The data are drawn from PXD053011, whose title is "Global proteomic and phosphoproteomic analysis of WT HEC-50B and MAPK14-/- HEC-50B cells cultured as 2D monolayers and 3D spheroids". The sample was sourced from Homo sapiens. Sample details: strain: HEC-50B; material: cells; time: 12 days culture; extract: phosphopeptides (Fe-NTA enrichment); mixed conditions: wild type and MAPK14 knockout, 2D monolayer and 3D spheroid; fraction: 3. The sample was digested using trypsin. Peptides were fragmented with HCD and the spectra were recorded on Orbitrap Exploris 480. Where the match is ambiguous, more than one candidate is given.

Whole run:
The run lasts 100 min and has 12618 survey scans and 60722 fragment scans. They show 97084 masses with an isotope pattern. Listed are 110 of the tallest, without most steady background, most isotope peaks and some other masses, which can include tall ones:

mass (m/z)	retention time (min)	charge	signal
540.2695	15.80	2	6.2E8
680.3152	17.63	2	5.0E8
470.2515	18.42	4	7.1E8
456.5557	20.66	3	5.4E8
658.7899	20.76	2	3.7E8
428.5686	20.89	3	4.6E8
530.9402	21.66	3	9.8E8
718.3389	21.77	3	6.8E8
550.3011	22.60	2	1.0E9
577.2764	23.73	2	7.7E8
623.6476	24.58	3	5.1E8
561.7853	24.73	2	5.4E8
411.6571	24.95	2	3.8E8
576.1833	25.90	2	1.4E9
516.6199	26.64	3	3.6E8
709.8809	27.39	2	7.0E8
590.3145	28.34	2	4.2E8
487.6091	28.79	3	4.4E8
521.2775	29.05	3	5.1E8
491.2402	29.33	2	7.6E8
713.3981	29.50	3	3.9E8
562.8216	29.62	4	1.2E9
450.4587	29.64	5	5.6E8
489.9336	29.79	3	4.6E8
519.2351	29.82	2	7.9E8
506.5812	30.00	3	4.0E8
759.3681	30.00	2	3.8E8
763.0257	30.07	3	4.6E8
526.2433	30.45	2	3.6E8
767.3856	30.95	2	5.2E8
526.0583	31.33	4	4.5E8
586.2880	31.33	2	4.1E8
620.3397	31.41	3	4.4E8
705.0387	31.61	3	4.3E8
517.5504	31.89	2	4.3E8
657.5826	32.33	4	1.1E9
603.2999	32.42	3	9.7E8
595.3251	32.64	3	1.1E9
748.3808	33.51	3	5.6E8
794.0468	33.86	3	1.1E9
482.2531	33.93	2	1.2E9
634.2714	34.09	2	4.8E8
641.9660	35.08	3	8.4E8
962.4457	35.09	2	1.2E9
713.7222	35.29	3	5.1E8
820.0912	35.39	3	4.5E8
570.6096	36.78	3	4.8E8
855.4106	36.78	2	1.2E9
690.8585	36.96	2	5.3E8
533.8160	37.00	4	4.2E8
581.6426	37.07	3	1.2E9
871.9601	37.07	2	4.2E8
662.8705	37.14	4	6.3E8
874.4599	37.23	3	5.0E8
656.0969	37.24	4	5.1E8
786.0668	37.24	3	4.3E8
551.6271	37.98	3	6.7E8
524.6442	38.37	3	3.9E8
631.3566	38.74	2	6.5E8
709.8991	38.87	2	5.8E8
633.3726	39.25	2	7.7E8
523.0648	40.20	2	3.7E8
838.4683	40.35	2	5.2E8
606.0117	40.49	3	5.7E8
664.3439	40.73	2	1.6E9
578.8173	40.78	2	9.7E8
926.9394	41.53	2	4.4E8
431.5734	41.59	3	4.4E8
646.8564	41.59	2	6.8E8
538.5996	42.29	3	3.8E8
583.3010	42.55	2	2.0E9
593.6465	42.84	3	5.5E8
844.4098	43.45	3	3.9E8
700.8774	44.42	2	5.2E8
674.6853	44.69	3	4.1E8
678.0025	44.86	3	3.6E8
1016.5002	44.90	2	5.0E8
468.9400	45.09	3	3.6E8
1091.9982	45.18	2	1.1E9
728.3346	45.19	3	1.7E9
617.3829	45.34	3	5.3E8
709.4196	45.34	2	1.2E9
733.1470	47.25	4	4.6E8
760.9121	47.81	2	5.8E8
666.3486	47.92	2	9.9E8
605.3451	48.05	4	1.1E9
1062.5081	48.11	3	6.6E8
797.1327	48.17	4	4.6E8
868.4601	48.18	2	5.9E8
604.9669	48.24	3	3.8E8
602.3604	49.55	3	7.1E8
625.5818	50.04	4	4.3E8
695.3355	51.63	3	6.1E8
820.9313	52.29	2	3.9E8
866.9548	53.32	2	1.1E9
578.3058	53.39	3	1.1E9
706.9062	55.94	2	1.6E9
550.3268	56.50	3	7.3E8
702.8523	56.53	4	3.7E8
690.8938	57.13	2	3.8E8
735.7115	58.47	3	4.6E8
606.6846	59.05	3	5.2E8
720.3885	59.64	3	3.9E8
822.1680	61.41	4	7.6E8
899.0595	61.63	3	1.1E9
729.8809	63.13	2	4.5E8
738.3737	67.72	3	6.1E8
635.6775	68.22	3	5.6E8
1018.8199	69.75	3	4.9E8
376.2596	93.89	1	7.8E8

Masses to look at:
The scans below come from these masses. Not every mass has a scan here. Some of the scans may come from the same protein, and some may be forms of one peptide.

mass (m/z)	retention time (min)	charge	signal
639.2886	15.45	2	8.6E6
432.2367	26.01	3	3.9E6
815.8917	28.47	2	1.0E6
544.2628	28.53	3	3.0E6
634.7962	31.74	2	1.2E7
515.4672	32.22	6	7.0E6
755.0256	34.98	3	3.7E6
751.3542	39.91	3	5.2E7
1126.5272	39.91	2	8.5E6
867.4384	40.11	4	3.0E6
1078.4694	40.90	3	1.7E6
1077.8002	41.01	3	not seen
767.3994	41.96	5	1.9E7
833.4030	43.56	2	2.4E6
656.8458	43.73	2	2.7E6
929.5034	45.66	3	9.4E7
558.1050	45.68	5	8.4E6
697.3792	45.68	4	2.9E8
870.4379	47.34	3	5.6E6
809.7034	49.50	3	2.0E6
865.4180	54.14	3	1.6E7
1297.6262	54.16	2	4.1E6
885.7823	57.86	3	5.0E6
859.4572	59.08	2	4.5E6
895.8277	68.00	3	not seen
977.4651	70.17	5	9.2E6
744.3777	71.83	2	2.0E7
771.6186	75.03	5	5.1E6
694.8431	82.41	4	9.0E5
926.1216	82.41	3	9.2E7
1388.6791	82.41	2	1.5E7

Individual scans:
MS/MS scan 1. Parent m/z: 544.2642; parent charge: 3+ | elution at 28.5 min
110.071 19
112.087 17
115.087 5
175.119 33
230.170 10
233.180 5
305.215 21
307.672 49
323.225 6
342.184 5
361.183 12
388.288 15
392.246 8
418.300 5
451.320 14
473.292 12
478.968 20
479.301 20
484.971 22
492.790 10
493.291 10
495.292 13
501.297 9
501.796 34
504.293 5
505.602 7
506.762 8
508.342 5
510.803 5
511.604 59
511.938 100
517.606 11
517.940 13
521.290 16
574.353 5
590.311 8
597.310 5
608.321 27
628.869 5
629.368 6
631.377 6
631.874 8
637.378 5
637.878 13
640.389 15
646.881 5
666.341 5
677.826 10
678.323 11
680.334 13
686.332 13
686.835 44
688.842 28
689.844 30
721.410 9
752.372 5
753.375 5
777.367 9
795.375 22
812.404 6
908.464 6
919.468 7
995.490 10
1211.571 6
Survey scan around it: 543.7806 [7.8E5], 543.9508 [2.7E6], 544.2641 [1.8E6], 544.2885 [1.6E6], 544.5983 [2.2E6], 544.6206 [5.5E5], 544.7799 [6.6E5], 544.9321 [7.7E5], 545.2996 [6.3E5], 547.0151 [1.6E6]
Match: [TMTpro]-SESLES[Phospho]PRGER
Certainty: 99%
Could also be: none close
From: Rho guanine nucleotide exchange factor 2 (ARHGEF2, Q92974)
What each peak is: 511.938 -> p-98^3 iso1, 511.604 -> p-98^3, 307.672 -> y5^2, 175.119 -> y1, 608.321 -> b3, 305.215 -> cleaved tag, 112.087 -> imm. R-17, 521.290 -> b2, 361.183 -> y3, 493.291 -> a2, 721.410 -> b4, 506.762 -> y9-98^2, 590.311 -> b3-18, 392.246 -> b1, 919.468 -> b6-98, 812.404 -> y7-98, 342.184 -> y6-98^2, 597.310 -> y5-17

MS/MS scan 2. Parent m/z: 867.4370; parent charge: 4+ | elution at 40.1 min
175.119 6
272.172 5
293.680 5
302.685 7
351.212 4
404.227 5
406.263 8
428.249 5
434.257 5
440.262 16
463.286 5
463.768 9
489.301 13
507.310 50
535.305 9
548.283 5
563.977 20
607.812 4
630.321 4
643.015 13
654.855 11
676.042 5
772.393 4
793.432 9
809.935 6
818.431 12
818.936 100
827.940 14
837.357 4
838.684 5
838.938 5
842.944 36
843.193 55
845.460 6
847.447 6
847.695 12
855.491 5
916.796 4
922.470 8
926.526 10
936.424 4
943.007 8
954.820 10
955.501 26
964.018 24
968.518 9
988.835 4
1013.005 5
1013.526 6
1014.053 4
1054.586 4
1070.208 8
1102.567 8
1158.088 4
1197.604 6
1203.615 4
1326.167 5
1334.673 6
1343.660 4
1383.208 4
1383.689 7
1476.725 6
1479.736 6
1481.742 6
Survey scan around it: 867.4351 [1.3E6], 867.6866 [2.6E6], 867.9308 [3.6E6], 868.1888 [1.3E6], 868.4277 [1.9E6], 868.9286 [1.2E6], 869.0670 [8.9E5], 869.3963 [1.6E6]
Match: [TMTpro]-TTPPPGAQC[Carbamidomethyl]EVPAS[Phospho]PQRPSRPGALPEQTR
Certainty: 99%
Could also be: none close
From: Polyadenylate-binding protein-interacting protein 1 (PAIP1, Q9H074)
What each peak is: 843.193 -> p-98^4 iso1, 507.310 -> b2, 842.944 -> p-98^4, 964.018 -> y18-98^2, 563.977 -> y15^3, 489.301 -> b2-18, 654.855 -> y12^2, 926.526 -> b7, 968.518 -> y9, 406.263 -> b1, 1334.673 -> y25-98^2, 175.119 -> y1, 845.460 -> y15^2, 404.227 -> y3, 855.491 -> b6, 1013.005 -> y18^2, 548.283 -> internal-PPPGAQ, 1054.586 -> b8, 1158.088 -> y21-98^2, 630.321 -> y5, 1383.208 -> y26-98^2, 1343.660 -> b10

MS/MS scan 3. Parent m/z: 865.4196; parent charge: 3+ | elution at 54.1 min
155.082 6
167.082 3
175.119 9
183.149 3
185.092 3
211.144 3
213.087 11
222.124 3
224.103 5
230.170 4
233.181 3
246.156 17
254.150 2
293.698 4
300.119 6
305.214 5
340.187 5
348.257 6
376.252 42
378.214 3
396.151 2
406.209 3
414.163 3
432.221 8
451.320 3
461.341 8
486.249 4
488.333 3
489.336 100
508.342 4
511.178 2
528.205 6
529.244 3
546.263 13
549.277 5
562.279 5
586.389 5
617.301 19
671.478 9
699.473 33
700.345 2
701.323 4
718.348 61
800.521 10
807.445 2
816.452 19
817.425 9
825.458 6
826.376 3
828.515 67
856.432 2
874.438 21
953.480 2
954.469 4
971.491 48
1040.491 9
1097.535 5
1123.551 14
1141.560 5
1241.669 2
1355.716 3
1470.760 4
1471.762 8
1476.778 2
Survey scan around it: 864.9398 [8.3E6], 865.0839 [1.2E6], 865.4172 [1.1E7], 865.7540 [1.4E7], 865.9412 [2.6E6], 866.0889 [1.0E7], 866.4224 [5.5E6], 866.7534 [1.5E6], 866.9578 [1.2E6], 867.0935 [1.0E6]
Match: [TMTpro]-ALPLEPDSGGNTS[Phospho]PGVTANGEAR
Certainty: 95%
Could also be: [TMTpro]-ALPLEPDSGGNT[Phospho]SPGVTANGEAR, probability 5%
The doubt is over which residue is modified.
From: Rho guanine nucleotide exchange factor 2 (ARHGEF2, Q92974)
What each peak is, assuming the first: 489.336 -> b2, 828.515 -> b5, 718.348 -> y7, 971.491 -> y10, 376.252 -> b1, 699.473 -> b4, 874.438 -> y9, 617.301 -> y6, 246.156 -> y2, 546.263 -> y5, 213.087 -> internal-PD, 800.521 -> a5, 175.119 -> y1, 671.478 -> a4, 432.221 -> y4, 461.341 -> a2, 528.205 -> internal-PDSGGN, 155.082 -> internal-PG, 300.119 -> internal-PDS, 348.257 -> a1, 340.187 -> internal-PLE, 1141.560 -> y12-98, 586.389 -> b3, 305.214 -> cleaved tag, 954.469 -> y10-17, 486.249 -> y10^2, 701.323 -> y7-17, 211.144 -> internal-LP, 183.149 -> internal-LP-28, 185.092 -> internal-PD-28, 1355.716 -> b11, 414.163 -> internal-PDSGG, 254.150 -> internal-PGV, 856.432 -> y9-18, 1241.669 -> b10, 700.345 -> y7-18, 953.480 -> y10-18

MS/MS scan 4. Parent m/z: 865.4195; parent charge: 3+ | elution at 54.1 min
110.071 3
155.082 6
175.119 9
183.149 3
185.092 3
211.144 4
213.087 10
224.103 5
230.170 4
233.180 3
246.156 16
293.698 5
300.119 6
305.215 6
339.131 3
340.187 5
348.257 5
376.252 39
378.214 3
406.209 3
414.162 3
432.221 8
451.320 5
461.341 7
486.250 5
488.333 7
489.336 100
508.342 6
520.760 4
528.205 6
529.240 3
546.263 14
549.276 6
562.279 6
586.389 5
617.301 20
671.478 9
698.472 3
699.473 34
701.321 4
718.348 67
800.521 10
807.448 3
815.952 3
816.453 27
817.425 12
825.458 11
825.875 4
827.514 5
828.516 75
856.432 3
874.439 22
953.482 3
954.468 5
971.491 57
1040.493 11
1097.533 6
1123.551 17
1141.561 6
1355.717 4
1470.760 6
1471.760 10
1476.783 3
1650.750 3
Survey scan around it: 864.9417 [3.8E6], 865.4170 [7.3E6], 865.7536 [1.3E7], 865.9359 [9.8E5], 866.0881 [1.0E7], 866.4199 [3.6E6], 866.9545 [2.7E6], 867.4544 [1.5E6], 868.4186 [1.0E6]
Same precursor as scan 3 and at about the same time. The peaks in common include scan 3's y2, y4, y5, y6, y7, y9, y10 and y10^2.
Match: [TMTpro]-ALPLEPDSGGNTS[Phospho]PGVTANGEAR
Certainty: 98%
Could also be: none close
From: Rho guanine nucleotide exchange factor 2 (ARHGEF2, Q92974)
What each peak is: 489.336 -> b2, 828.516 -> b5, 718.348 -> y7, 971.491 -> y10, 376.252 -> b1, 699.473 -> b4, 874.439 -> y9, 617.301 -> y6, 246.156 -> y2, 546.263 -> y5, 817.425 -> y8, 213.087 -> internal-PD, 800.521 -> a5, 671.478 -> a4, 175.119 -> y1, 432.221 -> y4, 461.341 -> a2, 300.119 -> internal-PDS, 155.082 -> internal-PG, 1141.561 -> y12-98, 528.205 -> internal-PDSGGN, 305.215 -> cleaved tag, 486.250 -> y10^2, 340.187 -> internal-PLE, 586.389 -> b3, 348.257 -> a1, 954.468 -> y10-17, 1355.717 -> b11, 701.321 -> y7-17, 211.144 -> internal-LP, 520.760 -> y11-98^2, 183.149 -> internal-LP-28, 185.092 -> internal-PD-28, 856.432 -> y9-18, 953.482 -> y10-18, 529.240 -> y5-17, 414.162 -> internal-PDSGG

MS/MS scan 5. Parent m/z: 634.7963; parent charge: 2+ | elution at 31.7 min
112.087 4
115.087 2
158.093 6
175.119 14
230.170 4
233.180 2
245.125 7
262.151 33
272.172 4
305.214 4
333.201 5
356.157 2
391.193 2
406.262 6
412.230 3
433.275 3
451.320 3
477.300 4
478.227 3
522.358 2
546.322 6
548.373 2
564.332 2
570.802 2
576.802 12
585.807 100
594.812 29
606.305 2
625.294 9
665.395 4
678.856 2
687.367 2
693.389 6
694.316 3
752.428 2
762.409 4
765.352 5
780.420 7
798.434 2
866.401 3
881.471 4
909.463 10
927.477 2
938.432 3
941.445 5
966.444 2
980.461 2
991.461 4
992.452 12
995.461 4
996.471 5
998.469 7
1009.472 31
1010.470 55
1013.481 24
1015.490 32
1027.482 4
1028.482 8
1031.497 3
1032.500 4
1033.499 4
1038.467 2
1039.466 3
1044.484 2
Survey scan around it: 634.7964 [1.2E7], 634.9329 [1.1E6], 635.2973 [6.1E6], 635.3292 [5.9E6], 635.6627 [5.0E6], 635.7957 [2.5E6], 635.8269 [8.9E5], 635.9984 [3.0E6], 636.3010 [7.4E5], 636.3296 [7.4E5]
Match: [TMTpro]-TAS[Phospho]FSESR
Certainty: 99%
Could also be: none close
From: ATP-citrate synthase (ACLY, P53396)
What each peak is: 585.807 -> p-98^2, 262.151 -> y2, 175.119 -> y1, 909.463 -> b6-98, 625.294 -> y5, 780.420 -> b5-98, 245.125 -> y2-17, 546.322 -> b3-98, 693.389 -> b4-98, 406.262 -> b1, 158.093 -> y1-17, 765.352 -> y7-98, 305.214 -> cleaved tag, 112.087 -> imm. R-17, 477.300 -> b2, 478.227 -> y4, 694.316 -> y6-98, 391.193 -> y3

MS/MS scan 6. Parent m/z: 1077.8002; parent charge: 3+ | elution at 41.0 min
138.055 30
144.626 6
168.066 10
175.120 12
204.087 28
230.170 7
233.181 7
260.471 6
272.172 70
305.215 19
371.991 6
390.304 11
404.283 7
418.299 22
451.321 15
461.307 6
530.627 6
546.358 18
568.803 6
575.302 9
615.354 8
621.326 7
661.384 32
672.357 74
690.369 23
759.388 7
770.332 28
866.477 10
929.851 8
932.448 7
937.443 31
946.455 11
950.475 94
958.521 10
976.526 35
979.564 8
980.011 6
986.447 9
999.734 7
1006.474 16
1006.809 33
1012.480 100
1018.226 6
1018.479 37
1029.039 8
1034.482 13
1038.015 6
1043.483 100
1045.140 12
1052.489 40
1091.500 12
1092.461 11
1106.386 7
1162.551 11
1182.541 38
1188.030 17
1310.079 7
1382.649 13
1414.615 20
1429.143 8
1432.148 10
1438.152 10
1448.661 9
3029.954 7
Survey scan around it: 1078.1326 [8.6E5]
Match: [TMTpro]-LQDSSDPDTGSEEEGSSRLS[Phospho]PPHS[Phospho]PR
Certainty: 55%
Could also be: [TMTpro]-LQDSSDPDTGSEEEGSS[Phospho]RLSPPHS[Phospho]PR, probability 10%; [TMTpro]-LQDSSDPDTGSEEEGS[Phospho]SRLSPPHS[Phospho]PR, probability 10%; [TMTpro]-LQDSSDPDTGS[Phospho]EEEGSSRLSPPHS[Phospho]PR, probability 10%
The doubt is over which residue is modified.
From: Rho guanine nucleotide exchange factor 2 (ARHGEF2, Q92974)
What each peak is, assuming the first: 950.475 -> b6, 672.357 -> y6-98, 272.172 -> y2, 1182.541 -> b20-98^2, 661.384 -> b3, 770.332 -> y6, 418.299 -> b1, 305.215 -> cleaved tag, 546.358 -> b2, 1045.140 -> p-98^3, 175.120 -> y1, 1091.500 -> b18^2, 390.304 -> a1, 1162.551 -> b8, 575.302 -> y5-98

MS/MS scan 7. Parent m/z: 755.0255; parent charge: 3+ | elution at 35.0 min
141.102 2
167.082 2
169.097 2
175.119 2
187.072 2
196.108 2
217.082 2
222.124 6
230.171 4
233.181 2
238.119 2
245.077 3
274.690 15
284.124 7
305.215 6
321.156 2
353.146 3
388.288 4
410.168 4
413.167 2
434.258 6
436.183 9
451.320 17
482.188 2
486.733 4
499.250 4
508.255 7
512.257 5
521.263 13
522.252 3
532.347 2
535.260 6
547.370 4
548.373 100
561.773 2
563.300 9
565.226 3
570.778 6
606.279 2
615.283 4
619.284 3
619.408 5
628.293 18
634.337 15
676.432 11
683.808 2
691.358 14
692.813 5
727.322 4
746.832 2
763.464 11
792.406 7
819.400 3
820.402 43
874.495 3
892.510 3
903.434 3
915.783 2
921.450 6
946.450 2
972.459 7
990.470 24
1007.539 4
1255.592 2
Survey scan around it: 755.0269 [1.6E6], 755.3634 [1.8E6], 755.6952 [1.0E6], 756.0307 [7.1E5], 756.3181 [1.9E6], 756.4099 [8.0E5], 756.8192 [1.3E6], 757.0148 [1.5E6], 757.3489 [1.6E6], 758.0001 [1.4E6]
Match: [TMTpro]-EEAGETS[Phospho]PADESGAPK[TMTpro]
Certainty: 99%
Could also be: none close
From: Zinc fingers and homeoboxes protein 1 (ZHX1, Q9UKY1)
What each peak is: 548.373 -> y2, 820.402 -> b5, 990.470 -> b7-98, 451.320 -> y1, 634.337 -> b3, 274.690 -> y2^2, 691.358 -> b4, 676.432 -> y4, 763.464 -> y5, 563.300 -> b2, 792.406 -> a5, 284.124 -> internal-PAD, 305.215 -> cleaved tag, 434.258 -> b1, 921.450 -> b6, 619.408 -> y3, 1007.539 -> y7, 903.434 -> b6-18, 892.510 -> y6, 874.495 -> y6-18, 245.077 -> internal-DE, 141.102 -> internal-PA-28, 187.072 -> internal-GE, 413.167 -> internal-PADE, 217.082 -> internal-ES, 169.097 -> internal-PA

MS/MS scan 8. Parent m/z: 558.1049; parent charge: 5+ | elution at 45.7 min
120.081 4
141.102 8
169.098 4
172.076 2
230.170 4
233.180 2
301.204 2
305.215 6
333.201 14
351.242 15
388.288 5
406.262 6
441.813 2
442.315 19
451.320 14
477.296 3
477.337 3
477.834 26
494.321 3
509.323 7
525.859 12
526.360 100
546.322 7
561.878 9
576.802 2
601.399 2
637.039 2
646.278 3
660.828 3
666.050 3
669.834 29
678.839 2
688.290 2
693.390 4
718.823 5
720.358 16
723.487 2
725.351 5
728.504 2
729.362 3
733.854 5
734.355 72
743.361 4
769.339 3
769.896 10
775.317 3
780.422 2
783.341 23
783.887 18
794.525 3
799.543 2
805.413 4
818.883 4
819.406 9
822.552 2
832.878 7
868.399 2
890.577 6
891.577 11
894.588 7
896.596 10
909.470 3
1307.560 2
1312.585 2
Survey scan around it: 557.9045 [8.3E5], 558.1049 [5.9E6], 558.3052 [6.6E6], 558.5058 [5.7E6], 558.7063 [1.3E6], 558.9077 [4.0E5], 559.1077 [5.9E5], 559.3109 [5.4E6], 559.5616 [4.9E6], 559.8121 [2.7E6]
Match: [TMTpro]-TAS[Phospho]FSESRADEVAPAK[TMTpro]K[TMTpro]
Certainty: 90%
Could also be: [TMTpro]-TASFS[Phospho]ESRADEVAPAK[TMTpro]K[TMTpro], probability 5%
The doubt is over which residue is modified.
From: ATP-citrate synthase (ACLY, P53396)
What each peak is, assuming the first: 526.360 -> y4^2, 734.355 -> b11-98^2, 669.834 -> b10-98^2, 477.834 -> y3^2, 783.341 -> b11^2, 442.315 -> y2^2, 783.887 -> b12-98^2, 351.242 -> y4^3, 451.320 -> y1, 819.406 -> b13-98^2, 561.878 -> y5^2, 141.102 -> internal-AP-28, 832.878 -> b12^2, 546.322 -> b3-98, 305.215 -> cleaved tag, 406.262 -> b1, 718.823 -> b10^2, 169.098 -> internal-AP, 693.390 -> b4-98, 120.081 -> imm. F, 666.050 -> y13^3, 477.296 -> b2, 909.470 -> b6-98, 601.399 -> internal-PAK[TMTpro], 780.422 -> b5-98, 576.802 -> b8-98^2, 868.399 -> b13^2, 637.039 -> y12^3

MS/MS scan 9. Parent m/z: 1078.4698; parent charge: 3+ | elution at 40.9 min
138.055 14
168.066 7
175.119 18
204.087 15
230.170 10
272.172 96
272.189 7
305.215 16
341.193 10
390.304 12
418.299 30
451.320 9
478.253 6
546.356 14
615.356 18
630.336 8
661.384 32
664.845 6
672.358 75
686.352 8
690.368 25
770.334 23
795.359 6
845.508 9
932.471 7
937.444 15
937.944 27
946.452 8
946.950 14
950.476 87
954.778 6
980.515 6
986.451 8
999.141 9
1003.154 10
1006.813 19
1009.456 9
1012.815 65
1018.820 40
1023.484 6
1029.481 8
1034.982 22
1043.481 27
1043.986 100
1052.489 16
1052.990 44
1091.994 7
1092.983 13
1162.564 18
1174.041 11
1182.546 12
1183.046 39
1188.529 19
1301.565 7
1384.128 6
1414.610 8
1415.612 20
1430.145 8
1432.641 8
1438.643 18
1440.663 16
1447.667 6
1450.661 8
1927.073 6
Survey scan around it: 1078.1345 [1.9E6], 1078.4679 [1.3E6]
Match: [TMTpro]-LQDSSDPDTGSEEEGSSRLS[Phospho]PPHS[Phospho]PR at M+2
Certainty: 55%
Could also be: [TMTpro]-LQDSSDPDTGS[Phospho]EEEGSSRLSPPHS[Phospho]PR at M+2, probability 15%; [TMTpro]-LQDSSDPDT[Phospho]GSEEEGSSRLSPPHS[Phospho]PR at M+2, probability 5%
The doubt is over which residue is modified.
From: Rho guanine nucleotide exchange factor 2 (ARHGEF2, Q92974), if the peptide is right
What each peak is, assuming the first: 272.172 -> y2, 950.476 -> b6, 672.358 -> y6-98, 1183.046 -> b20-98^2 iso1, 661.384 -> b3, 418.299 -> b1, 770.334 -> y6, 175.119 -> y1, 1162.564 -> b8, 305.215 -> cleaved tag, 546.356 -> b2, 1182.546 -> b20-98^2, 390.304 -> a1, 341.193 -> y3-98, 932.471 -> b6-18, 478.253 -> y4-98

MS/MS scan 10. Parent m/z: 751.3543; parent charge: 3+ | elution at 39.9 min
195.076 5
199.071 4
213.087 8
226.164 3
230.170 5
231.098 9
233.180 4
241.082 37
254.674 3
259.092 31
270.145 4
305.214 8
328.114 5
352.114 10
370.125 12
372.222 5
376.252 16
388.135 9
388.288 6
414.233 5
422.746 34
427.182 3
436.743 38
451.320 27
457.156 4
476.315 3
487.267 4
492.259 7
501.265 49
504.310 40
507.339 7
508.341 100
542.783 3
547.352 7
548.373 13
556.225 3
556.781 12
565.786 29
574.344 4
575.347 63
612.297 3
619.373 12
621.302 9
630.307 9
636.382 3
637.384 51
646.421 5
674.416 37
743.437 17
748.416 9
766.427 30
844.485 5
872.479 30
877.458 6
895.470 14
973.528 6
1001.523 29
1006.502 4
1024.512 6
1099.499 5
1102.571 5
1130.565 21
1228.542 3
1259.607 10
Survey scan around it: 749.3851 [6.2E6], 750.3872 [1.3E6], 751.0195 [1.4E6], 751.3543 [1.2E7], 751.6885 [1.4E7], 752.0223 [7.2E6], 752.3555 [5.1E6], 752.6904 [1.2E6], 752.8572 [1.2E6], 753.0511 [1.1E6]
Match: [TMTpro]-AQAVS[Phospho]EEEEEEEGK[TMTpro]
Certainty: 99%
Could also be: none close
From: ATP-dependent RNA helicase DDX24 (DDX24, Q9GZR7)
What each peak is: 508.341 -> y2, 575.347 -> b3, 637.384 -> y3, 504.310 -> b2, 674.416 -> b4, 241.082 -> internal-EE-18, 259.092 -> internal-EE, 766.427 -> y4, 872.479 -> b6-98, 1001.523 -> b7-98, 451.320 -> y1, 1130.565 -> b8-98, 743.437 -> b5-98, 376.252 -> b1, 895.470 -> y5, 370.125 -> internal-EEE-18, 619.373 -> y3-18, 1259.607 -> b9-98, 748.416 -> y4-18, 388.135 -> internal-EEE, 231.098 -> internal-EE-28, 305.214 -> cleaved tag, 547.352 -> a3, 877.458 -> y5-18, 1024.512 -> y6, 1099.499 -> b7, 646.421 -> a4, 1006.502 -> y6-18, 254.674 -> y2^2, 1228.542 -> b8, 476.315 -> a2, 226.164 -> y1^2

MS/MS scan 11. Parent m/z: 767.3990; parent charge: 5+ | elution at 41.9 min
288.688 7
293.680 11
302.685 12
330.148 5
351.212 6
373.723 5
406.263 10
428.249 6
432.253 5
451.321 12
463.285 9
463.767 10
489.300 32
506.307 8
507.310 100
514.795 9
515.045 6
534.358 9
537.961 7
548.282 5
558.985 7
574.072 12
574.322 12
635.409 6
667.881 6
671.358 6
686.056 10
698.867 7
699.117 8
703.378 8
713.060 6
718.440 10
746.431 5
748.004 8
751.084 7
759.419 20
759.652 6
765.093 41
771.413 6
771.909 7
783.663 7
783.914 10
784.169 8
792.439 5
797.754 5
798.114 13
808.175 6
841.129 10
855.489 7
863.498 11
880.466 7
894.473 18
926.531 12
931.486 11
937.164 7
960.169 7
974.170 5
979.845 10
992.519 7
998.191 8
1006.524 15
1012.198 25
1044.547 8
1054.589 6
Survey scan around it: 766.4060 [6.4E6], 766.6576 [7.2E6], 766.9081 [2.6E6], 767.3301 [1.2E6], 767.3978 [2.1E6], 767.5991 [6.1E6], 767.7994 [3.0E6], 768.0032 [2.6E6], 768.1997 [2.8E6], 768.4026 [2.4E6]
Against scan 2, the neutral mass is about 366.24 Da heavier. Recurring here: scan 2's b1, b2, b6, b7 and b8. Moved by the same mass, divided by the ion's charge: that scan's y15^3 to 686.056 (y18^3 here).
Match: [TMTpro]-TTPPPGAQC[Carbamidomethyl]EVPAS[Phospho]PQRPSRPGALPEQTRPLR
Certainty: 65%
Could also be: [TMTpro]-TTPPPGAQC[Carbamidomethyl]EVPASPQRPS[Phospho]RPGALPEQTRPLR, probability 20%
The doubt is over which residue is modified.
From: Polyadenylate-binding protein-interacting protein 1 (PAIP1, Q9H074)
What each peak is, assuming the first: 507.310 -> b2, 489.300 -> b2-18, 926.531 -> b7, 406.263 -> b1, 686.056 -> y18^3, 855.489 -> b6, 558.985 -> y15^3, 667.881 -> y12^2, 1054.589 -> b8, 797.754 -> y21^3, 548.282 -> internal-PPPGAQ

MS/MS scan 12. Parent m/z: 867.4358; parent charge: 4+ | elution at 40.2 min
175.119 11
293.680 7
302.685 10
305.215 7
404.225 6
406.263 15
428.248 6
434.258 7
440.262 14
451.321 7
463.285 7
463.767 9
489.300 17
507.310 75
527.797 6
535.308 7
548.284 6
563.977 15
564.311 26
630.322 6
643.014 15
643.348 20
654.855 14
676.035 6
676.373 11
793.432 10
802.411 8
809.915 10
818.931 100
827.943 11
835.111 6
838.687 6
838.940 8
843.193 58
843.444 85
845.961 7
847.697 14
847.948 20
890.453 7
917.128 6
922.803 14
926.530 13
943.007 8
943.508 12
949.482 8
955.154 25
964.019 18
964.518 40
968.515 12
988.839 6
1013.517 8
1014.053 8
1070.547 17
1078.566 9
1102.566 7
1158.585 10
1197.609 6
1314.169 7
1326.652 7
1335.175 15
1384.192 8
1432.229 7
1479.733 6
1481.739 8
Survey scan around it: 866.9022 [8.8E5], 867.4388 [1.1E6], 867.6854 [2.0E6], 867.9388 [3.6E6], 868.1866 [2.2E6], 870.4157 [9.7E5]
Same precursor as scan 2 and at about the same time. Shared peaks include that scan's b2, b7, y1, y3, y5, y9, y12^2 and y15^3.
Match: [TMTpro]-TTPPPGAQC[Carbamidomethyl]EVPAS[Phospho]PQRPSRPGALPEQTR
Certainty: 90%
Could also be: none close
From: Polyadenylate-binding protein-interacting protein 1 (PAIP1, Q9H074)
What each peak is: 507.310 -> b2, 964.518 -> y18-98^2 iso1, 564.311 -> y15^3 iso1, 964.019 -> y18-98^2, 489.300 -> b2-18, 406.263 -> b1, 563.977 -> y15^3, 654.855 -> y12^2, 926.530 -> b7, 968.515 -> y9, 175.119 -> y1, 305.215 -> cleaved tag, 404.225 -> y3, 630.322 -> y5, 548.284 -> internal-PPPGAQ

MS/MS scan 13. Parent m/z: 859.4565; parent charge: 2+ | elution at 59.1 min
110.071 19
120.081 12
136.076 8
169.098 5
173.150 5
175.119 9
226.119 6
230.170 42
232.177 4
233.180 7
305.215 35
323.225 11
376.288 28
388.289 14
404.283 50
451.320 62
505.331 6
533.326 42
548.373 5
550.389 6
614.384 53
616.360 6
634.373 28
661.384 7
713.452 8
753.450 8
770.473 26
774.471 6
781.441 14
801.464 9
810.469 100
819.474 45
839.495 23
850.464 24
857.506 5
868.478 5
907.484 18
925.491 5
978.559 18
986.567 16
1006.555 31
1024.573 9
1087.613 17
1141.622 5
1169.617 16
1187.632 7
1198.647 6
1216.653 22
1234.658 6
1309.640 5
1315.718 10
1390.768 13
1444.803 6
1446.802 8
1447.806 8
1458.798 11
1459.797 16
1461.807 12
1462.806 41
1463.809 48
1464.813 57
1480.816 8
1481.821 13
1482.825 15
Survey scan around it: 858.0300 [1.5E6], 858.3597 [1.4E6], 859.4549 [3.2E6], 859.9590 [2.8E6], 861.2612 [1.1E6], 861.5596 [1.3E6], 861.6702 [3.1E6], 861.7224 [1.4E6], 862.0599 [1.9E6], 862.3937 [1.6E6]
Match: [TMTpro]-VETFS[Phospho]GVYK[TMTpro]
Certainty: 99%
Could also be: none close
From: Small ribosomal subunit protein eS7 (RPS7, P62081)
What each peak is: 810.469 -> p-98^2, 451.320 -> y1, 614.384 -> y2, 404.283 -> b1, 533.326 -> b2, 305.215 -> cleaved tag, 1006.555 -> b7-98, 634.373 -> b3, 376.288 -> a1, 770.473 -> y4, 839.495 -> y5-98, 1216.653 -> y8-98, 907.484 -> b6-98, 1087.613 -> y7-98, 986.567 -> y6-98, 1169.617 -> b8-98, 781.441 -> b4, 120.081 -> imm. F, 136.076 -> imm. Y, 713.452 -> y3, 753.450 -> y4-17, 616.360 -> b3-18, 505.331 -> a2

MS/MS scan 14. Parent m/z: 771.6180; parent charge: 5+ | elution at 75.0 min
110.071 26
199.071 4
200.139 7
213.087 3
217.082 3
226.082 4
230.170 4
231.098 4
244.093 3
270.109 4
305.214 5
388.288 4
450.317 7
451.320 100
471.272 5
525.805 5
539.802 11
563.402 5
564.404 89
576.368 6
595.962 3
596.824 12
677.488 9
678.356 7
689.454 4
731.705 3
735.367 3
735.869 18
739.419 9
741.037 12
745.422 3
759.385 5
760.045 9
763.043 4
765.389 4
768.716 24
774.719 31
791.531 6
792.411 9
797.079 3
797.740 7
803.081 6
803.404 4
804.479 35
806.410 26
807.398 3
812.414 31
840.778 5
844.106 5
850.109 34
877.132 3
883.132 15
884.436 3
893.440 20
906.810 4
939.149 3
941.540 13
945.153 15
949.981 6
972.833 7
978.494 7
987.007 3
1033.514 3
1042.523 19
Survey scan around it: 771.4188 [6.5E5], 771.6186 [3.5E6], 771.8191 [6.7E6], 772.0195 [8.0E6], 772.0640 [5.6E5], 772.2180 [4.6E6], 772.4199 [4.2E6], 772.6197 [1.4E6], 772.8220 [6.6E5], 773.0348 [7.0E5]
Match: [TMTpro]-TAVIDHHNYDISDLGQHTLIVADTENLLK[TMTpro]
Certainty: 99%
Could also be: none close
From: Dolichyl-diphosphooligosaccharide--protein glycosyltransferase 48 kDa subunit (DDOST, P39656)
What each peak is: 451.320 -> y1, 564.404 -> y2, 804.479 -> b5, 850.109 -> b20^3, 812.414 -> b19^3, 774.719 -> b18^3, 110.071 -> imm. H, 893.440 -> b13^2, 1042.523 -> b16^2, 735.869 -> b10^2, 883.132 -> b21^3, 945.153 -> b23^3, 941.540 -> b6, 741.037 -> b17^3, 596.824 -> b8^2, 539.802 -> b7^2, 792.411 -> b11^2, 677.488 -> y3, 678.356 -> b9^2, 978.494 -> b15^2, 949.981 -> b14^2, 576.368 -> b3, 791.531 -> y4, 471.272 -> b6^2, 305.214 -> cleaved tag, 199.071 -> internal-DT-18, 906.810 -> b22^3, 226.082 -> internal-EN-18, 231.098 -> internal-TE, 689.454 -> b4, 884.436 -> b13-18^2, 213.087 -> internal-TE-18, 244.093 -> internal-EN, 217.082 -> internal-DT, 595.962 -> b13^3, 1033.514 -> b16-18^2

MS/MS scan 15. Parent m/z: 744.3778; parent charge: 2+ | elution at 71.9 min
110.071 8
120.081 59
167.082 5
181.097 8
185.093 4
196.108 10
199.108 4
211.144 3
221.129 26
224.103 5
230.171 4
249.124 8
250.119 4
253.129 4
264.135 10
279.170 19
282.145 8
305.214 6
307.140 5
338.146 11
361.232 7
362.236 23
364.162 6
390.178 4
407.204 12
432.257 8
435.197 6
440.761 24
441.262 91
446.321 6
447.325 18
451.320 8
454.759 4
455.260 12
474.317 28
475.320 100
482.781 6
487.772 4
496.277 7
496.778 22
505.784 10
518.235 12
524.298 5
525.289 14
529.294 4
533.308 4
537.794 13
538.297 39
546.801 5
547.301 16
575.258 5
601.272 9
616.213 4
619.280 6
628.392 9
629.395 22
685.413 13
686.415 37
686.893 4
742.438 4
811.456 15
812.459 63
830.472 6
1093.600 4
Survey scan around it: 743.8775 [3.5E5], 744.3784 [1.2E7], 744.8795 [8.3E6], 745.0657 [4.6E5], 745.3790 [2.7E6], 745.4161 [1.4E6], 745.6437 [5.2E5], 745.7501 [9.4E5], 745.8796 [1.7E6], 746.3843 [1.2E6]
Match: unknown

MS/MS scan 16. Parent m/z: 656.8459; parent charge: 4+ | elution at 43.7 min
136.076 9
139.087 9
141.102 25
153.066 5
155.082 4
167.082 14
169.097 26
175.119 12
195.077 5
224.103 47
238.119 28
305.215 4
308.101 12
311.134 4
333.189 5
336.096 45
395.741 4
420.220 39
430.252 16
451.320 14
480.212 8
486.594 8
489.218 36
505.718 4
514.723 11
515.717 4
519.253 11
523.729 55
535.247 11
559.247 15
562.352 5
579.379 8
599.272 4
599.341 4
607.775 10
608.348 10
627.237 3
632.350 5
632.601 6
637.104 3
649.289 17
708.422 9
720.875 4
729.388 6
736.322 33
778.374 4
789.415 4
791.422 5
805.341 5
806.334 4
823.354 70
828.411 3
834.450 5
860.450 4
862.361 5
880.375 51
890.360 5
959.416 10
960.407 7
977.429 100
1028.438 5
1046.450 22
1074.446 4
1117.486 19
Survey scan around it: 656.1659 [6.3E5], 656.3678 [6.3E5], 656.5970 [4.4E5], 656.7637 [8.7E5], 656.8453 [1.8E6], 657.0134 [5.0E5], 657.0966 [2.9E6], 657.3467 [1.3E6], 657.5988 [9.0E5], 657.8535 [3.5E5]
Match: [TMTpro]-SRIES[Phospho]PERTDVYVEQK[TMTpro]
Certainty: 90%
Could also be: none close
From: Zinc finger and BTB domain-containing protein 34 (ZBTB34, Q8NCN2)
What each peak is: 430.252 -> b5-98^2, 451.320 -> y1, 519.253 -> b10^3, 136.076 -> imm. Y, 708.422 -> y3, 579.379 -> y2, 729.388 -> b10-98^2, 632.601 -> p-98^4 iso1, 834.450 -> y11^2, 562.352 -> y2-17, 632.350 -> p-98^4, 305.215 -> cleaved tag, 860.450 -> b12-98^2, 778.374 -> b10^2, 395.741 -> b4^2

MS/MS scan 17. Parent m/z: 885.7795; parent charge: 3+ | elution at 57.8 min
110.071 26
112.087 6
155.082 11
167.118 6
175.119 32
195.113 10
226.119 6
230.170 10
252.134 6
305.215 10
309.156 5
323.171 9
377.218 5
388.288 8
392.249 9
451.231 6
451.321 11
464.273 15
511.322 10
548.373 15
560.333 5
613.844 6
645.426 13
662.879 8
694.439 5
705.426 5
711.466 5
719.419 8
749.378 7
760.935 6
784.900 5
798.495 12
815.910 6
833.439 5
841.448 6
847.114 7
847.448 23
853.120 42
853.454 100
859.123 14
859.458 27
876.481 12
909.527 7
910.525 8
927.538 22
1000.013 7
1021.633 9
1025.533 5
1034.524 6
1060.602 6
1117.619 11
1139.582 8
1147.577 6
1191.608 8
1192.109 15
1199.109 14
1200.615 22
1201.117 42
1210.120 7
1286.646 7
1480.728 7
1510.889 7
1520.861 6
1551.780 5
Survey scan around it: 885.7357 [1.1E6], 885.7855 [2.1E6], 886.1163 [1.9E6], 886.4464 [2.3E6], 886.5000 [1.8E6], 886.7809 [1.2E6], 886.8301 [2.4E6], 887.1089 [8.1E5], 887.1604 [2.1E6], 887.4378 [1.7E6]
Match: [TMTpro]-SVS[Phospho]TTNIAGHFNDESPLGLRR
Certainty: 75%
Could also be: [TMTpro]-SVST[Phospho]TNIAGHFNDESPLGLRR, probability 10%; [TMTpro]-S[Phospho]VSTTNIAGHFNDESPLGLRR, probability 5%; [TMTpro]-SVSTT[Phospho]NIAGHFNDESPLGLRR, probability 5%
The doubt is over which residue is modified.
From: Rho guanine nucleotide exchange factor 2 (ARHGEF2, Q92974)
What each peak is, assuming the first: 853.454 -> p-98^3 iso1, 853.120 -> p-98^3, 175.119 -> y1, 110.071 -> imm. H, 927.538 -> y8, 1192.109 -> b20-98^2, 464.273 -> y8^2, 876.481 -> b6-98, 798.495 -> y7, 1117.619 -> b9-98, 305.215 -> cleaved tag, 392.249 -> b1, 1139.582 -> y10-17, 910.525 -> y8-18 iso1, 1480.728 -> y13-17, 1286.646 -> y11-17, 749.378 -> y13^2, 909.527 -> y8-18, 841.448 -> y15^2, 1060.602 -> b8-98, 815.910 -> b13-98^2, 112.087 -> imm. R-17, 694.439 -> y6-17, 711.466 -> y6, 560.333 -> b3-98, 1025.533 -> y9-17, 1551.780 -> y14-17, 784.900 -> y14^2

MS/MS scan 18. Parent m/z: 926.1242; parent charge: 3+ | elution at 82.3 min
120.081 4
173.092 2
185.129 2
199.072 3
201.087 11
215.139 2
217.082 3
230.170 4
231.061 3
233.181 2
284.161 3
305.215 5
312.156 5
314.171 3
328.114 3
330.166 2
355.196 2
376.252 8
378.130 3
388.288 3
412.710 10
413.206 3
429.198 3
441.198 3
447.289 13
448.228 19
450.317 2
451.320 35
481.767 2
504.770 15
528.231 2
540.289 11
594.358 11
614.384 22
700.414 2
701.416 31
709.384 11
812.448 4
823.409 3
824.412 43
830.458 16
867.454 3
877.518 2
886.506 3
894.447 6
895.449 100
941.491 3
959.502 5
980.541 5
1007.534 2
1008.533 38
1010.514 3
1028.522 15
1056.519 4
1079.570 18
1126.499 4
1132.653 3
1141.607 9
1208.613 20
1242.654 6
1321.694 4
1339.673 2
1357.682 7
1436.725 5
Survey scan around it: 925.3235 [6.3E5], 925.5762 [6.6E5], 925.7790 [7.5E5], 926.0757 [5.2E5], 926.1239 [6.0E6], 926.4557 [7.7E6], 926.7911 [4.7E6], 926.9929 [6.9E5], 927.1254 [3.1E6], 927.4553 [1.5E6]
Match: [TMTpro]-AAFDDAIAELDTLS[Phospho]EESYK[TMTpro]
Certainty: 99%
Could also be: none close
From: 14-3-3 protein epsilon (YWHAE, P62258)
What each peak is: 895.449 -> b6, 824.412 -> b5, 1008.533 -> b7, 451.320 -> y1, 701.416 -> y3, 614.384 -> y2, 1208.613 -> b9, 1079.570 -> b8, 830.458 -> y4, 1028.522 -> y6-98, 447.289 -> b2, 709.384 -> b4, 201.087 -> internal-AE, 594.358 -> b3, 1141.607 -> y7-98, 376.252 -> b1, 1357.682 -> y9-98, 1242.654 -> y8-98, 312.156 -> internal-LDT-18, 1436.725 -> b11, 959.502 -> y5, 980.541 -> a7, 305.215 -> cleaved tag, 1321.694 -> b10, 1126.499 -> y6, 812.448 -> y4-18, 120.081 -> imm. F, 314.171 -> internal-IAE, 199.072 -> internal-DT-18, 867.454 -> a6, 378.130 -> internal-FDD, 217.082 -> internal-DT, 941.491 -> y5-18, 231.061 -> internal-DD, 429.198 -> internal-AELD, 185.129 -> internal-AI, 215.139 -> internal-TL, 330.166 -> internal-LDT, 173.092 -> internal-AE-28

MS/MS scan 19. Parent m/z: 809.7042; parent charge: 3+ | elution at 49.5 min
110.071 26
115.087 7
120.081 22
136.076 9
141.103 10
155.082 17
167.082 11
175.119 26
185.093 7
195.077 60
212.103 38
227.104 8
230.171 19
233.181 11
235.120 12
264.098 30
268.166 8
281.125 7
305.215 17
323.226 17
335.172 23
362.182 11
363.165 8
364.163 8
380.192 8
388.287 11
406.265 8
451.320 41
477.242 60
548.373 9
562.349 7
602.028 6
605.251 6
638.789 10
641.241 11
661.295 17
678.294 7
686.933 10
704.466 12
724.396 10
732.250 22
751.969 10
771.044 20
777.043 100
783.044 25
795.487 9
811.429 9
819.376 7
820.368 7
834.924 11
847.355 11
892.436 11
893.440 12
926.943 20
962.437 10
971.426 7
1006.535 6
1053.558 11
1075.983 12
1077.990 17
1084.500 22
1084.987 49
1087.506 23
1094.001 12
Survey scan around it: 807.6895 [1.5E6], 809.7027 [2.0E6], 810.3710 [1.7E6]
Match: [TMTpro]-TFNGSIELC[Carbamidomethyl]RADS[Phospho]DSSQR
Certainty: 90%
Could also be: none close
From: Rho guanine nucleotide exchange factor 2 (ARHGEF2, Q92974)
What each peak is: 777.043 -> p-98^3, 477.242 -> y4, 175.119 -> y1, 120.081 -> imm. F, 926.943 -> b14-98^2, 661.295 -> y6-98, 305.215 -> cleaved tag, 834.924 -> b12^2, 1053.558 -> b7, 847.355 -> y8-98, 638.789 -> y11-98^2, 724.396 -> b4, 962.437 -> y17-98^2, 811.429 -> b5, 406.265 -> b1

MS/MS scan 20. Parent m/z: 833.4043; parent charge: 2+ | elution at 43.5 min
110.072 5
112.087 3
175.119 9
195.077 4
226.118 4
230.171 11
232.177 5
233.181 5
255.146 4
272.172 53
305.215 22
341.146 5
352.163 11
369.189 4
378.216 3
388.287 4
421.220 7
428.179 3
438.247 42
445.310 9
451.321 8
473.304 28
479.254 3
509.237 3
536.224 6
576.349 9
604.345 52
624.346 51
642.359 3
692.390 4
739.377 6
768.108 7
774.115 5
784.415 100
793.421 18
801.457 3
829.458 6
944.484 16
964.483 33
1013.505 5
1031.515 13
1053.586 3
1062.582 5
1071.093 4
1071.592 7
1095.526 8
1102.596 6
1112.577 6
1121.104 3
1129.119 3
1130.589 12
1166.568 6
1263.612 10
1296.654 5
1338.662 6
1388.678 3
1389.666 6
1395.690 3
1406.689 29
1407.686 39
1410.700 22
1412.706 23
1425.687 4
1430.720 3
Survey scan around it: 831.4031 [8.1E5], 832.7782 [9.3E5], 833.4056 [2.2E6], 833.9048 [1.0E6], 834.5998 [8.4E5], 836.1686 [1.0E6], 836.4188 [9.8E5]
Match: [TMTpro]-PAMPQDSVPS[Phospho]PR
Certainty: 99%
Could also be: none close
From: ATP-citrate synthase (ACLY, P53396)
What each peak is: 784.415 -> p-98^2, 272.172 -> y2, 604.345 -> b3, 624.346 -> y6-98, 438.247 -> y4-98, 964.483 -> y9-98, 473.304 -> b2, 305.215 -> cleaved tag, 944.484 -> b6, 1031.515 -> b7, 1130.589 -> b8, 175.119 -> y1, 576.349 -> a3, 445.310 -> a2, 1095.526 -> y10-98, 1166.568 -> y11-98, 1102.596 -> a8, 829.458 -> b5, 1112.577 -> b8-18, 536.224 -> y4, 739.377 -> y7-98, 1013.505 -> b7-18, 341.146 -> internal-PQD, 1296.654 -> b10-98, 255.146 -> y2-17, 226.118 -> internal-PQ, 112.087 -> imm. R-17, 801.457 -> a5, 428.179 -> internal-PQDS

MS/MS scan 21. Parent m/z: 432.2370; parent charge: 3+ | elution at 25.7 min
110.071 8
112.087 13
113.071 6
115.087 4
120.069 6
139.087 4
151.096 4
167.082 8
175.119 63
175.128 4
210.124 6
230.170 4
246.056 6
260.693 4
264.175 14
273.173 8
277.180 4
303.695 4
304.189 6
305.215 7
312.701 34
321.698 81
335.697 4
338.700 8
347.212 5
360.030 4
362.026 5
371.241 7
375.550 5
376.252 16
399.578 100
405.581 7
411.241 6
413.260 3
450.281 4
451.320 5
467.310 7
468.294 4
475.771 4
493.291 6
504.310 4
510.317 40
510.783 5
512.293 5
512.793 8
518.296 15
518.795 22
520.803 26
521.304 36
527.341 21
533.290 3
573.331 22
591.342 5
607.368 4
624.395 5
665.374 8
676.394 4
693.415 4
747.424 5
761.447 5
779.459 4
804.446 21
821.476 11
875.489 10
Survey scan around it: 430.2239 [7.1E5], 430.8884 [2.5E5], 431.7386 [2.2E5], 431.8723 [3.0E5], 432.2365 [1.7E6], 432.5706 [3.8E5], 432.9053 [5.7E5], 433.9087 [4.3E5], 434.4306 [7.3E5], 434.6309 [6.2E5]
Match: [TMTpro]-AGAS[Phospho]PPVRR
Certainty: 99%
Could also be: none close
From: Beta-2-syntrophin (SNTB2, Q13425)
What each peak is: 399.578 -> p-98^3, 175.119 -> y1, 510.317 -> y4-17, 312.701 -> y5^2, 573.331 -> b4-98, 527.341 -> y4, 376.252 -> b1, 264.175 -> y4^2, 112.087 -> imm. R-17, 821.476 -> y8-98, 305.215 -> cleaved tag, 411.241 -> y8-98^2, 304.189 -> y5-17^2, 624.395 -> y5, 347.212 -> y6-98^2, 607.368 -> y5-17, 504.310 -> b3, 693.415 -> y6-98, 450.281 -> internal-PPVR, 413.260 -> y3-17

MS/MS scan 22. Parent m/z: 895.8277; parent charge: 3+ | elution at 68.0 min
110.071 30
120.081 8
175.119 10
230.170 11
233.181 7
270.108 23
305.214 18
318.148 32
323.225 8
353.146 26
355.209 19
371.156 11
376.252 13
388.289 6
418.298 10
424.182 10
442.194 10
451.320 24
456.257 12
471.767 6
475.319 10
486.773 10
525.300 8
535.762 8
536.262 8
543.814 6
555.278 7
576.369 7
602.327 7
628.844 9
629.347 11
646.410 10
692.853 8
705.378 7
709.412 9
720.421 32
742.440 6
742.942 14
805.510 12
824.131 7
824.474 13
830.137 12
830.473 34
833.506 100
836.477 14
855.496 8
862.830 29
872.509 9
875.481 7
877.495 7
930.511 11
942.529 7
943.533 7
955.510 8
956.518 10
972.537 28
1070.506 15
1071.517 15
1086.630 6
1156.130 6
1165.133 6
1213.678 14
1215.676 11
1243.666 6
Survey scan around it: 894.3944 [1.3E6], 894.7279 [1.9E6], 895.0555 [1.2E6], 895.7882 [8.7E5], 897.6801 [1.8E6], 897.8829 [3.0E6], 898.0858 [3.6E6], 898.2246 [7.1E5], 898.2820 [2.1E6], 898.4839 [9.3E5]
Match: [TMTpro]-AVTSGLPGDTALLLPPS[Phospho]PRPSPR at M+2
Certainty: 99%
Could also be: none close
From: BCL-6 corepressor (BCOR, Q6W2J9)
What each peak is: 833.506 -> b6, 720.421 -> b5, 972.537 -> y9-98, 270.108 -> internal-PGD, 355.209 -> y6^2, 305.214 -> cleaved tag, 1071.517 -> y9 iso1, 1070.506 -> y9, 742.942 -> y14-98^2 iso1, 376.252 -> b1, 456.257 -> y4, 805.510 -> a6, 371.156 -> internal-PGDT, 175.119 -> y1, 442.194 -> internal-PGDTA, 486.773 -> y9-98^2, 475.319 -> b2, 709.412 -> y6, 536.262 -> y9^2 iso1, 535.762 -> y9^2, 555.278 -> internal-PGDTAL, 875.481 -> y8-98, 576.369 -> b3, 742.440 -> y14-98^2

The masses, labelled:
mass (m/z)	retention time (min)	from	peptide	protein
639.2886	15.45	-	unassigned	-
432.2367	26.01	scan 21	[TMTpro]-AGAS[Phospho]PPVRR	SNTB2
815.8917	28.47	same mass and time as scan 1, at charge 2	[TMTpro]-SESLES[Phospho]PRGER	ARHGEF2
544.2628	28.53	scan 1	[TMTpro]-SESLES[Phospho]PRGER	ARHGEF2
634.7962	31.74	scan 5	[TMTpro]-TAS[Phospho]FSESR	ACLY
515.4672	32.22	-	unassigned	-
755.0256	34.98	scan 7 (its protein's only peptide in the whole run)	[TMTpro]-EEAGETS[Phospho]PADESGAPK[TMTpro]	ZHX1 (rests on one peptide)
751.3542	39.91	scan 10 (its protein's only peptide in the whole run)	[TMTpro]-AQAVS[Phospho]EEEEEEEGK[TMTpro]	DDX24 (rests on one peptide)
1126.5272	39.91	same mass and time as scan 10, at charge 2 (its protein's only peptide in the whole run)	[TMTpro]-AQAVS[Phospho]EEEEEEEGK[TMTpro]	DDX24 (rests on one peptide)
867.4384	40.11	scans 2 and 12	[TMTpro]-TTPPPGAQC[Carbamidomethyl]EVPAS[Phospho]PQRPSRPGALPEQTR	PAIP1
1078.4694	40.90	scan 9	[TMTpro]-LQDSSDPDTGSEEEGSSRLS[Phospho]PPHS[Phospho]PR at M+2 (uncertain)	ARHGEF2, if the peptide is right
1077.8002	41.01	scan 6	[TMTpro]-LQDSSDPDTGSEEEGSSRLS[Phospho]PPHS[Phospho]PR (site uncertain)	ARHGEF2
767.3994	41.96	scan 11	[TMTpro]-TTPPPGAQC[Carbamidomethyl]EVPAS[Phospho]PQRPSRPGALPEQTRPLR (site uncertain)	PAIP1
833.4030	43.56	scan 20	[TMTpro]-PAMPQDSVPS[Phospho]PR	ACLY
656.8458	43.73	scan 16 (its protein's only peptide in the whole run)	[TMTpro]-SRIES[Phospho]PERTDVYVEQK[TMTpro]	ZBTB34 (rests on one peptide)
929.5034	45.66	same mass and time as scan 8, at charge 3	[TMTpro]-TAS[Phospho]FSESRADEVAPAK[TMTpro]K[TMTpro] (site uncertain)	ACLY
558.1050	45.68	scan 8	[TMTpro]-TAS[Phospho]FSESRADEVAPAK[TMTpro]K[TMTpro] (site uncertain)	ACLY
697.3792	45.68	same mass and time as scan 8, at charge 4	[TMTpro]-TAS[Phospho]FSESRADEVAPAK[TMTpro]K[TMTpro] (site uncertain)	ACLY
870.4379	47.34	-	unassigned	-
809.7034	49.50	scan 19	[TMTpro]-TFNGSIELC[Carbamidomethyl]RADS[Phospho]DSSQR	ARHGEF2
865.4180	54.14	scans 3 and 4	[TMTpro]-ALPLEPDSGGNTS[Phospho]PGVTANGEAR	ARHGEF2
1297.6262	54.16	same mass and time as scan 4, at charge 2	[TMTpro]-ALPLEPDSGGNTS[Phospho]PGVTANGEAR	ARHGEF2
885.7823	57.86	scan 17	[TMTpro]-SVS[Phospho]TTNIAGHFNDESPLGLRR (site uncertain)	ARHGEF2
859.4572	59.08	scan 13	[TMTpro]-VETFS[Phospho]GVYK[TMTpro]	RPS7
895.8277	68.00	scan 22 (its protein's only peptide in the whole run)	[TMTpro]-AVTSGLPGDTALLLPPS[Phospho]PRPSPR at M+2	BCOR (rests on one peptide)
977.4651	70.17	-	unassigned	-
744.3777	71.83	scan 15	unassigned	-
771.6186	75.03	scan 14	[TMTpro]-TAVIDHHNYDISDLGQHTLIVADTENLLK[TMTpro]	DDOST
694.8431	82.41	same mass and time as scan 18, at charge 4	[TMTpro]-AAFDDAIAELDTLS[Phospho]EESYK[TMTpro]	YWHAE
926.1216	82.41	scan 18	[TMTpro]-AAFDDAIAELDTLS[Phospho]EESYK[TMTpro]	YWHAE
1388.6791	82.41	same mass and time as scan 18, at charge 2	[TMTpro]-AAFDDAIAELDTLS[Phospho]EESYK[TMTpro]	YWHAE

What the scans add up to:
- Scans 1, 3, 4, 6, 17 and 19: 5 peptides of Rho guanine nucleotide exchange factor 2 (ARHGEF2, Q92974). These scans cover residues 149-169, 643-653, 684-724 and 937-962 of its 986 residues. Scan 9 may belong here too.
- Scans 2, 11 and 12: 2 peptides of Polyadenylate-binding protein-interacting protein 1 (PAIP1, Q9H074). These scans cover residues 64-95 of its 479 residues.
- Scans 5, 8 and 20: 3 peptides of ATP-citrate synthase (ACLY, P53396). These scans cover residues 453-469 and 472-483 of its 1101 residues.